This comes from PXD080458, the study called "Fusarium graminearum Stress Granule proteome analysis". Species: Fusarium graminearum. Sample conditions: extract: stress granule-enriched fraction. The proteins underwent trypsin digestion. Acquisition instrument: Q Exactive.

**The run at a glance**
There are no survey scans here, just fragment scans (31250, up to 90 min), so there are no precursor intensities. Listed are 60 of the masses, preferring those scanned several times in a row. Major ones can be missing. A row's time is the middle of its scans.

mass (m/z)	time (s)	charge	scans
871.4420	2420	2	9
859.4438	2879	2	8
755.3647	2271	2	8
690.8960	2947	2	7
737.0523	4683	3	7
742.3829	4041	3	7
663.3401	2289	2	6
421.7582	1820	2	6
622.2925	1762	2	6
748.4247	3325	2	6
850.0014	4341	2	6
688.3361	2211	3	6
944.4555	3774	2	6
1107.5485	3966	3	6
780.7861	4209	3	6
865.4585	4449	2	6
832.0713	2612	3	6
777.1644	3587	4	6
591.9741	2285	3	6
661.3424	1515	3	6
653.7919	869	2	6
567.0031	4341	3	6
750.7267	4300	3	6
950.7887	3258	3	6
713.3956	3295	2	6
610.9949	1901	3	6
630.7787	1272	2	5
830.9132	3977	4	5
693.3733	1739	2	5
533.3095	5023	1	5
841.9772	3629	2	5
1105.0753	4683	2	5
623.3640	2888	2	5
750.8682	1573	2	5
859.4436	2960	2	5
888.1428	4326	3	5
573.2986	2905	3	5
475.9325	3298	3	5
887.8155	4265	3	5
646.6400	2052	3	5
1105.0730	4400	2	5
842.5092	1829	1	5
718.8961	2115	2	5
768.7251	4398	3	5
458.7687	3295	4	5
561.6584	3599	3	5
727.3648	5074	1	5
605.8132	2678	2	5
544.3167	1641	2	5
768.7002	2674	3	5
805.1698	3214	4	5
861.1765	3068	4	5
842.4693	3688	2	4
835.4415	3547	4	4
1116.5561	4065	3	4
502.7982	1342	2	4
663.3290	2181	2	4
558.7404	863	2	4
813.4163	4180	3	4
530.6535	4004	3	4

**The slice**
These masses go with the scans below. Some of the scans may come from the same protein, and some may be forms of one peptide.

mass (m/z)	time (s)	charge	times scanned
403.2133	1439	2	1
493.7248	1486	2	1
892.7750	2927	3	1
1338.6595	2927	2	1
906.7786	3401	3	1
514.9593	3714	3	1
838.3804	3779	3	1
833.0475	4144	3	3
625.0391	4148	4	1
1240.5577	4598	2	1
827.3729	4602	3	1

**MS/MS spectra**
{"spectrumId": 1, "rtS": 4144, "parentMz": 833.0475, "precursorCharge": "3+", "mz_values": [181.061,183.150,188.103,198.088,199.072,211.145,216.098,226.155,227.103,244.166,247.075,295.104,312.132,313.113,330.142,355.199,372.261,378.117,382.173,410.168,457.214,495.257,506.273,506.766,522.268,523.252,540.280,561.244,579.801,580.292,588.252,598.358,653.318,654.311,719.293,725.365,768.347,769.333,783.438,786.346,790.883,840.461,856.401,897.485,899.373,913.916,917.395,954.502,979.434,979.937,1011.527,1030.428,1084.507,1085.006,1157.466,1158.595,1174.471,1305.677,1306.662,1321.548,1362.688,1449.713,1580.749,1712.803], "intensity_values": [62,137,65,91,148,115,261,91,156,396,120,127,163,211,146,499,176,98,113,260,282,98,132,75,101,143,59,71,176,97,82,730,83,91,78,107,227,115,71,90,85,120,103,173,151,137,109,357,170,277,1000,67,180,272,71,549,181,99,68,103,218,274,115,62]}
Proposed sequence: QSNPLMDMMSGFFGGGGGQPEKPK, 0.99
Annotated peaks:
183.15,PL-CO internal
188.10,a2
198.09,b2-H2O
199.07,b2-NH3
211.15,PL internal
216.10,b2
226.16,y2-H2O
227.10,PE internal
244.17,y2
247.08,MD internal
312.13,b3-H2O
313.11,b3-NH3
330.14,b3
355.20,y6-NH3++
372.26,y3
378.12,MDM internal
410.17,b4-NH3
457.21,PLMD internal
522.27,b5-H2O
523.25,b5-NH3
540.28,b5
579.80,y12++
588.25,PLMDM internal
598.36,y5
719.29,PLMDMM internal
725.37,y15++
783.44,y7
786.35,b7
790.88,y16++
840.46,y8
856.40,y17++
897.49,y9
899.37,b8-H2O
913.92,y18++
917.40,b8
954.50,y10
979.43,y19++
979.94,y19++ isotope
1011.53,y11
1030.43,b9-H2O
1084.51,y21++
1085.01,y21++ isotope
1158.60,y12
1174.47,b11-H2O
1321.55,b12-H2O
1362.69,y14
1449.71,y15
1580.75,y16

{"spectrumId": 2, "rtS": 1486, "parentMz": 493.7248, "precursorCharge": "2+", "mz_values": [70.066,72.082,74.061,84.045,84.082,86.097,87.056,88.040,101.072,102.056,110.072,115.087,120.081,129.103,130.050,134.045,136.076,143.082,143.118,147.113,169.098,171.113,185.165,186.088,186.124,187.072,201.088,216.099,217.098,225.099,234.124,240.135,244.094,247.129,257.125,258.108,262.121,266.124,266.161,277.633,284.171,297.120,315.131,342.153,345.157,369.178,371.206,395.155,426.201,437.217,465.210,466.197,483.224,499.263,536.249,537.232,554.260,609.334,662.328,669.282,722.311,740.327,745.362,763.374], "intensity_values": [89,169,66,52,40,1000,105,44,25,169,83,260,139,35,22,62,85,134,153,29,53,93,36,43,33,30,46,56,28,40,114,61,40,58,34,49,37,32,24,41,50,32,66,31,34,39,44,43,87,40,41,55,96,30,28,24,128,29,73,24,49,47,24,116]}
Proposed sequence: QDAPAAEGLD, 0.99
Annotated peaks:
70.07,immonium P
84.05,immonium E-H2O
86.10,immonium L/I
88.04,immonium D
101.07,a1
102.06,immonium E
134.05,y1
216.10,a2
240.14,APA internal
244.09,b2
247.13,y2
258.11,AEG internal
297.12,b3-H2O
315.13,b3
369.18,PAAE internal
395.16,b4-NH3
426.20,PAAEG internal
465.21,b5-H2O
466.20,b5-NH3
483.22,b5
536.25,b6-H2O
537.23,b6-NH3
554.26,b6
722.31,b8-H2O
740.33,b8
Another precursor seems to contribute: AANFTNVTYQSHK (3+), giving b2 143.08, y1 147.11, b3 257.13, y2 284.17, y3 371.21, y4 499.26, y5 662.33, y6 763.37

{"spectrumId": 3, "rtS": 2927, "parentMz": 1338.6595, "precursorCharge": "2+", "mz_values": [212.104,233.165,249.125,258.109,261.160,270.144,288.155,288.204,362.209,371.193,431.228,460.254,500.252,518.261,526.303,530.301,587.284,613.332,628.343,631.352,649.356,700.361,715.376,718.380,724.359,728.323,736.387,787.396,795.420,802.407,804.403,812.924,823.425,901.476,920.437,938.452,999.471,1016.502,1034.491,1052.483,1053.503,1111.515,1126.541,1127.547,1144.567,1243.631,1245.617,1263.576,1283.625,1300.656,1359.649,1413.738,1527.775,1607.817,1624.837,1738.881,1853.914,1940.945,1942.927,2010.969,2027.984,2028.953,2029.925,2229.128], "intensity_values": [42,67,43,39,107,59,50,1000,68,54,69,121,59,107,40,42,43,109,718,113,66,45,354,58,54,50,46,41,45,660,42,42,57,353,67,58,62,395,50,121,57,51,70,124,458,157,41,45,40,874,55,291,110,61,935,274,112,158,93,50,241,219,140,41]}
Proposed sequence: LFTSSLSSDNPNLGVQDVSSPAGDIR, 0.99
Annotated peaks:
212.10,NP internal
233.17,a2
249.13,FT internal
261.16,b2
270.14,SSL-H2O internal
288.16,SSL internal
288.20,y2
362.21,b3
371.19,VSSP internal
431.23,b4-H2O
460.25,y4
518.26,b5-H2O
628.34,y6
631.35,b6-H2O
649.36,b6
715.38,y7
718.38,b7-H2O
736.39,b7
802.41,y8
804.40,y16-NH3++
812.92,y16++
823.43,b8
901.48,y9
920.44,b9-H2O
938.45,b9
999.47,y10-NH3
1016.50,y10
1034.49,b10-H2O
1052.48,b10
1126.54,y11-H2O
1127.55,y11-NH3
1144.57,y11
1243.63,y12
1263.58,b12
1283.63,y13-NH3
1300.66,y13
1359.65,b13-NH3
1413.74,y14
1527.78,y15
1607.82,y16-NH3
1624.84,y16
1738.88,y17
1853.91,y18
1940.95,y19
2010.97,y20-NH3
2027.98,y20

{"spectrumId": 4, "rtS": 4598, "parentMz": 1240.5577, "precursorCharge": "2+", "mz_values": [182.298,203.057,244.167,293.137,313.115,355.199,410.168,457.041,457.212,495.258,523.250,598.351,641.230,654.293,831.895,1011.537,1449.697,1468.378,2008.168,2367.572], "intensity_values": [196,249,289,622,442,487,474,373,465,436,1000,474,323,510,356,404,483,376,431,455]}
Against scan 1, this peptide measures about 17.02 Da lighter. Shared peaks include scan 1's y2, y5, y11 and y15. Moved by the same mass: scan 1's b3 to 313.12, b5 to 523.25.
Proposed sequence: [Gln->pyro-Glu]-QSNPLMDMMSGFFGGGGGQPEKPK, 0.90
Annotated peaks:
244.17,y2
313.12,b3
355.20,PEK internal
410.17,b4
457.21,PLMD internal
495.26,a5
523.25,b5
598.35,y5
654.29,b6
1011.54,y11
1449.70,y15

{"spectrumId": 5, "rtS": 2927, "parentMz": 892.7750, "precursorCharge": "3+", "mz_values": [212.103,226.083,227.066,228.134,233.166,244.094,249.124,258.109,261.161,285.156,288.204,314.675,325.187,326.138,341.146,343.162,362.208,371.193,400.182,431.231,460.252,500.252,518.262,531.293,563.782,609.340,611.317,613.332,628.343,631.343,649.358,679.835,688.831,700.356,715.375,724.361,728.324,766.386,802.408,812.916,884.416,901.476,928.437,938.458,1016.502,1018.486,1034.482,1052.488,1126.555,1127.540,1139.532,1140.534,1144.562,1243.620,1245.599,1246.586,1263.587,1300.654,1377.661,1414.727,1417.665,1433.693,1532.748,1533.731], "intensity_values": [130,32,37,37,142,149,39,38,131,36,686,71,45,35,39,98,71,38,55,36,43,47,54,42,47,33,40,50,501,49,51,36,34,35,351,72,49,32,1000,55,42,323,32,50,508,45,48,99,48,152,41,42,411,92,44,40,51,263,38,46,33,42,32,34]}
The same neutral mass as scan 3, in a different charge state and at about the same time. Shared peaks include that scan's y7, y8, y9, y10, y11, y12, y13 and y16++.
Proposed sequence: LFTSSLSSDNPNLGVQDVSSPAGDIR, 0.99
Annotated peaks:
212.10,NP internal
228.13,NL internal
233.17,a2
244.09,QD internal
249.12,FT internal
261.16,b2
285.16,NLG internal
288.20,y2
314.68,y6++
325.19,PNL internal
341.15,PAGD internal
343.16,VQD internal
362.21,b3
371.19,VSSP internal
400.18,GVQD internal
431.23,b4-H2O
460.25,y4
518.26,b5-H2O
531.29,y5
563.78,y11-H2O++
609.34,PNLGVQ internal
611.32,y6-NH3
628.34,y6
631.34,b6-H2O
649.36,b6
715.38,y7
802.41,y8
812.92,y16++
901.48,y9
1016.50,y10
1034.48,b10-H2O
1052.49,b10
1126.56,y11-H2O
1127.54,y11-NH3
1144.56,y11
1243.62,y12
1263.59,b12
1300.65,y13
1433.69,b14

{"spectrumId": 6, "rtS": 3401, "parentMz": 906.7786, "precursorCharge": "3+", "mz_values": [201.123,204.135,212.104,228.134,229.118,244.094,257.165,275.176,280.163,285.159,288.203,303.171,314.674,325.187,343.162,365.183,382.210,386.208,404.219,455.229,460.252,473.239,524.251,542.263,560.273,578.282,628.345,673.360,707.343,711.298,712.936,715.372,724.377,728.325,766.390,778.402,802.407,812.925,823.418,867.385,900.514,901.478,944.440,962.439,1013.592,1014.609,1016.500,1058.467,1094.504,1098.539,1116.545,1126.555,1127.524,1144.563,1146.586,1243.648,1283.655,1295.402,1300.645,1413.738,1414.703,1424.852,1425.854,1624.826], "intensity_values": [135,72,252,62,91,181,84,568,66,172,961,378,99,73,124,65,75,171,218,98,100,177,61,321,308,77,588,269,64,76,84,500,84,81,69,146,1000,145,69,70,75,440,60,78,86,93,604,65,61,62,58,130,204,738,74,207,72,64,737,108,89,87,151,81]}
Against scan 3, this peptide measures about 42.01 Da heavier. Shared peaks include scan 3's y9, y10, y11, y12, y13, y14, y16 and y16++. Shifted by that mass: scan 3's b2 to 303.17, b3 to 404.22, b7 to 778.40, b10 to 1094.50.
Proposed sequence: [Acetyl]-LFTSSLSSDNPNLGVQDVSSPAGDIR, 0.90
Annotated peaks:
201.12,SL internal
212.10,NP internal
228.13,NL internal
229.12,DI internal
244.09,QD internal
275.18,a2
285.16,b2-H2O
288.20,y2
303.17,b2
314.67,y6++
325.19,PNL internal
343.16,VQD internal
382.21,PNLG internal
386.21,b3-H2O
404.22,b3
460.25,y4
473.24,b4-H2O
560.27,b5-H2O
578.28,b5
628.35,y6
673.36,b6-H2O
715.37,y7
778.40,b7
802.41,y8
812.93,y16++
901.48,y9
962.44,b9-H2O
1016.50,y10
1094.50,b10
1126.56,y11-H2O
1127.52,y11-NH3
1144.56,y11
1243.65,y12
1300.65,y13
1413.74,y14
1624.83,y16

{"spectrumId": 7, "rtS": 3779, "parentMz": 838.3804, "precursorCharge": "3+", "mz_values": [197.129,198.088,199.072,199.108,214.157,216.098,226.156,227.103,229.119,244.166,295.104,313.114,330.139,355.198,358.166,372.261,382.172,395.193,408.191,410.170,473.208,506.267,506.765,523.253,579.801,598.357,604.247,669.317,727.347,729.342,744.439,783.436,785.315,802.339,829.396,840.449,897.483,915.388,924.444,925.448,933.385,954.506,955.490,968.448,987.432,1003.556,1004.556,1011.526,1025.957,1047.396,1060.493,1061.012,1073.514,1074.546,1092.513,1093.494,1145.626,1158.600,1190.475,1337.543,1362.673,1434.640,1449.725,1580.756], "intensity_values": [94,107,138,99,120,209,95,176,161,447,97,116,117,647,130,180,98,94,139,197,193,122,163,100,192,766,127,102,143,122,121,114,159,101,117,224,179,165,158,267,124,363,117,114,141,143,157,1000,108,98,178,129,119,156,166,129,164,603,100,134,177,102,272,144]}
Against scan 1, the neutral mass is about 16.00 Da heavier. The peaks in common include that scan's y9, y10, y11, y12, y12++, y14, y15 and y16. Shifted by that mass, divided by the ion's charge: that scan's b7 to 802.34, b8 to 933.39, y19++ to 987.43, y21++ to 1092.51.
Proposed sequence: QSNPLM[Oxidation]DMMSGFFGGGGGQPEKPK, 0.98
Annotated peaks:
198.09,b2-H2O
199.07,b2-NH3
199.11,PE-CO internal
216.10,b2
226.16,y2-H2O
227.10,PE internal
244.17,y2
313.11,b3-NH3
330.14,b3
355.20,y6-NH3++
372.26,y3
410.17,b4-NH3
473.21,PLM[Oxidation]D internal
506.27,y11++
523.25,b5-NH3
579.80,y12++
598.36,y5
604.25,PLM[Oxidation]DM internal
783.44,y7
785.32,b7-NH3
802.34,b7
840.45,y8
897.48,y9
915.39,b8-H2O
933.39,b8
954.51,y10
987.43,y19++
1011.53,y11
1047.40,b9-NH3
1092.51,y21++
1158.60,y12
1190.48,b11-H2O
1337.54,b12-H2O
1362.67,y14
1449.73,y15
1580.76,y16
Another precursor seems to contribute: NSPEQLIVASNDVAASTAQLVAASR (3+), giving b6 669.32, y7 744.44, y10 1003.56, y12 1145.63

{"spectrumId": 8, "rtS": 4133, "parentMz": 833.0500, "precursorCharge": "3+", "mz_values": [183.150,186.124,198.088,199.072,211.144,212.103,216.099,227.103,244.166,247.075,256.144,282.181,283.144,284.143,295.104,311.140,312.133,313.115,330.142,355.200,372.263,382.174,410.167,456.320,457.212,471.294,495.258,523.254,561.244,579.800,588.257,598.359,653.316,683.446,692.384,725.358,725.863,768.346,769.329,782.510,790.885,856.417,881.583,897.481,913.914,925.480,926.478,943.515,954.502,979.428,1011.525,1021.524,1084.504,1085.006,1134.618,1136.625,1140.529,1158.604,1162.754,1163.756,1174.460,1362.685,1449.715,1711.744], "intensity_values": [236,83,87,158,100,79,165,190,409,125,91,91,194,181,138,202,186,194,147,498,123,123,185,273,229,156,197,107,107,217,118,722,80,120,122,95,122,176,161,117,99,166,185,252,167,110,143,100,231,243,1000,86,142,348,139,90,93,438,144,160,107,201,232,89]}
Same precursor as scan 1 and at about the same time. The peaks in common include scan 1's y12++, y14, y15, y15++, y16++, y18++, y19++ and y21++.
Proposed sequence: QSNPLMDMMSGFFGGGGGQPEKPK, 0.99
Annotated peaks:
183.15,PL-CO internal
198.09,b2-H2O
199.07,b2-NH3
211.14,PL internal
212.10,NP internal
216.10,b2
227.10,PE internal
244.17,y2
247.08,MD internal
312.13,b3-H2O
313.12,b3-NH3
330.14,b3
355.20,y6-NH3++
372.26,y3
410.17,b4-NH3
457.21,PLMD internal
523.25,b5-NH3
579.80,y12++
588.26,PLMDM internal
598.36,y5
653.32,b6-H2O
725.36,y15++
725.86,y15++ isotope
768.35,b7-H2O
769.33,b7-NH3
790.89,y16++
897.48,y9
913.91,y18++
954.50,y10
979.43,y19++
1011.53,y11
1084.50,y21++
1085.01,y21++ isotope
1158.60,y12
1174.46,b11-H2O
1362.69,y14
1449.72,y15
Another precursor seems to contribute: YFIGKPISDLPTPALVVNLPVLK (3+), giving b2 311.14, y4 456.32, y6 683.45, y7 782.51, y8 881.58, b10 1134.62, y11 1162.75

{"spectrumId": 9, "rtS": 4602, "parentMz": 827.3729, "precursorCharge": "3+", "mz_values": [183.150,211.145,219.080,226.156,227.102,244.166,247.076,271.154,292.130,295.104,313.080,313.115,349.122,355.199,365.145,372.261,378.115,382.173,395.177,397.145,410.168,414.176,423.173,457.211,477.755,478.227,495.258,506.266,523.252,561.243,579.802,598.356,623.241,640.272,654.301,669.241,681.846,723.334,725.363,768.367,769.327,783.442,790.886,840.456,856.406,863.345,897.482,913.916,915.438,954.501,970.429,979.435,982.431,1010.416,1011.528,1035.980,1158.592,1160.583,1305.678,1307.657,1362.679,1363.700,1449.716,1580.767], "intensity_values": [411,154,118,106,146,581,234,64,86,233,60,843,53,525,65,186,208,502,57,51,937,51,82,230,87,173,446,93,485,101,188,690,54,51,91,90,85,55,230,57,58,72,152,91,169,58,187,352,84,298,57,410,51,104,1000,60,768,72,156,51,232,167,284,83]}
The same neutral mass as scan 4, at another charge and at about the same time. Recurring here: scan 4's b3, b4, b5, b6, y2, y5, y11 and y15.
Proposed sequence: [Gln->pyro-Glu]-QSNPLMDMMSGFFGGGGGQPEKPK, 0.99
Annotated peaks:
183.15,PL-CO internal
211.15,PL internal
219.08,MS internal
226.16,y2-H2O
227.10,PE internal
244.17,y2
247.08,MD internal
292.13,SGF internal
295.10,b3-H2O
313.12,b3
355.20,y6-NH3++
372.26,y3
378.12,MDM internal
382.17,a4
410.17,b4
423.17,MSGF internal
457.21,PLMD internal
477.76,y10++
495.26,a5
506.27,y11++
523.25,b5
579.80,y12++
598.36,y5
654.30,b6
681.85,y14++
725.36,y15++
769.33,b7
783.44,y7
790.89,y16++
840.46,y8
856.41,y17++
897.48,y9
913.92,y18++
954.50,y10
970.43,y19-H2O++
979.44,y19++
1011.53,y11
1035.98,y20++
1158.59,y12
1305.68,y13
1362.68,y14
1449.72,y15
1580.77,y16

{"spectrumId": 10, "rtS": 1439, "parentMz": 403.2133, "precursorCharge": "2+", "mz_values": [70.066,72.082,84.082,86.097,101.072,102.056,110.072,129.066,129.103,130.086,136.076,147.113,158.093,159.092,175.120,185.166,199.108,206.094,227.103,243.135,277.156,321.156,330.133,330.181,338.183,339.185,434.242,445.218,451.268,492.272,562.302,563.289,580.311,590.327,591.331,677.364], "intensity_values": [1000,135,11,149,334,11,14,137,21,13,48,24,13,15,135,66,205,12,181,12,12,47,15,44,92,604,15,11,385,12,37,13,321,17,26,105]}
Proposed sequence: GAPELYR, 0.99
Annotated peaks:
70.07,immonium P
86.10,immonium L/I
101.07,a2
102.06,immonium E
129.07,b2
136.08,immonium Y
158.09,y1-NH3
175.12,y1
199.11,PE-CO internal
227.10,PE internal
243.14,EL internal
277.16,LY internal
321.16,y2-NH3
330.18,y5-H2O++
338.18,y2
339.19,y5++
434.24,y3-NH3
451.27,y3
562.30,y4-H2O
563.29,y4-NH3
580.31,y4
677.36,y5

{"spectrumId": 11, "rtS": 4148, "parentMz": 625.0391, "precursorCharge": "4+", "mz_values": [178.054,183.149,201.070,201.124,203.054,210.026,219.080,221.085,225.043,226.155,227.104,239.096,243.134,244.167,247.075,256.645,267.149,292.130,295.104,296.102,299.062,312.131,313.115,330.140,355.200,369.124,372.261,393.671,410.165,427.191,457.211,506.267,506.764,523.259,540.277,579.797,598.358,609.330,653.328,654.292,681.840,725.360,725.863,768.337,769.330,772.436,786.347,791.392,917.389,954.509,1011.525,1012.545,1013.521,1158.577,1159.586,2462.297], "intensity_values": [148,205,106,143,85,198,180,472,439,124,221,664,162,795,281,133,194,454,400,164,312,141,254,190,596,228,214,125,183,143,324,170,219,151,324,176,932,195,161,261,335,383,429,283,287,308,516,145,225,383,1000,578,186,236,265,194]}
The same neutral mass as scan 8, at another charge and at about the same time. Shared peaks include scan 8's b3, y2, y3, y5, y10, y11, y12++ and y15++.
Proposed sequence: QSNPLMDMMSGFFGGGGGQPEKPK, 0.99
Annotated peaks:
201.07,MS-H2O internal
219.08,MS internal
226.16,y2-H2O
227.10,PE internal
244.17,y2
247.08,MD internal
292.13,SGF internal
312.13,b3-H2O
313.12,b3-NH3
330.14,b3
355.20,y6-NH3++
372.26,y3
410.17,b4-NH3
427.19,b4
457.21,PLMD internal
506.27,y11++
523.26,b5-NH3
540.28,b5
579.80,y12++
598.36,y5
653.33,y13++
654.29,b6-NH3
681.84,y14++
725.36,y15++
725.86,y15++ isotope
768.34,b7-H2O
769.33,b7-NH3
786.35,b7
917.39,b8
954.51,y10
1011.53,y11
1158.58,y12
1159.59,y12 isotope

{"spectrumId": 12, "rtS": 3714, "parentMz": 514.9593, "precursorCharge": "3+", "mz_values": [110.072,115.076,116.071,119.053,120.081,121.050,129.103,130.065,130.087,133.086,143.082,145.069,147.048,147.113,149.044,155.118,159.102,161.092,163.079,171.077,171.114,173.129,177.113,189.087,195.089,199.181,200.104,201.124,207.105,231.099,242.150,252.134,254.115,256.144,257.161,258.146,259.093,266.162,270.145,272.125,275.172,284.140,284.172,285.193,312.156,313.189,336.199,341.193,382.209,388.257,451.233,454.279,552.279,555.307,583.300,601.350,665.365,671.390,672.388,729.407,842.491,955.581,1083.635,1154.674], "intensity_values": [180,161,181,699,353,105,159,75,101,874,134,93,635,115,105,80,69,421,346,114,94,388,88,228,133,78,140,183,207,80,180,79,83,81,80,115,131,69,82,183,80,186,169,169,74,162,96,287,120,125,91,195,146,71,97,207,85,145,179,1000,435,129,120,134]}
Proposed sequence: TSTVAGALLGAFIGHK, 0.99
Annotated peaks:
110.07,immonium H
120.08,immonium F
129.10,y1-H2O
130.09,y1-NH3
147.11,y1
161.09,a2
171.08,b2-H2O
189.09,b2
200.10,AGA internal
242.15,GAL internal
266.16,y2-H2O
272.13,b3-H2O
284.17,y2
313.19,AGAL internal
341.19,y3
454.28,y4
601.35,y5
672.39,y6
729.41,y7
842.49,y8
955.58,y9
1083.64,y11
1154.67,y12

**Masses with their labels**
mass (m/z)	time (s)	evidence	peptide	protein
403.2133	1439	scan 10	GAPELYR	DUF410 domain-containing protein (A0A2H3HJF5)
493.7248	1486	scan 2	QDAPAAEGLD	DUF410 domain-containing protein (A0A2H3HJF5)
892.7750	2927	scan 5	LFTSSLSSDNPNLGVQDVSSPAGDIR	DUF410 domain-containing protein (A0A2H3HJF5)
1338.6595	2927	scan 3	LFTSSLSSDNPNLGVQDVSSPAGDIR	DUF410 domain-containing protein (A0A2H3HJF5)
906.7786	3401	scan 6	[Acetyl]-LFTSSLSSDNPNLGVQDVSSPAGDIR	DUF410 domain-containing protein (A0A2H3HJF5)
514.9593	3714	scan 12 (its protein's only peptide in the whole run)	TSTVAGALLGAFIGHK	Glycine zipper 2TM domain-containing protein (A0A679P1V4) (rests on one peptide)
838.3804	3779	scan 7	QSNPLM[Oxidation]DMMSGFFGGGGGQPEKPK	DUF410 domain-containing protein (A0A2H3HJF5)
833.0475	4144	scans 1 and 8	QSNPLMDMMSGFFGGGGGQPEKPK	DUF410 domain-containing protein (A0A2H3HJF5)
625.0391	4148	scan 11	QSNPLMDMMSGFFGGGGGQPEKPK	DUF410 domain-containing protein (A0A2H3HJF5)
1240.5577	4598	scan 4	[Gln->pyro-Glu]-QSNPLMDMMSGFFGGGGGQPEKPK	DUF410 domain-containing protein (A0A2H3HJF5)
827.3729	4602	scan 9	[Gln->pyro-Glu]-QSNPLMDMMSGFFGGGGGQPEKPK	DUF410 domain-containing protein (A0A2H3HJF5)

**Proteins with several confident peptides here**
- Scans 1, 2, 3, 4, 5, 6, 7, 8, 9, 10 and 11: 4 peptides of DUF410 domain-containing protein (FUG_LOCUS122042, A0A2H3HJF5, Gibberella zeae). These scans cover residues 202-227, 248-254, 289-312 and 320-329 of its 329 residues.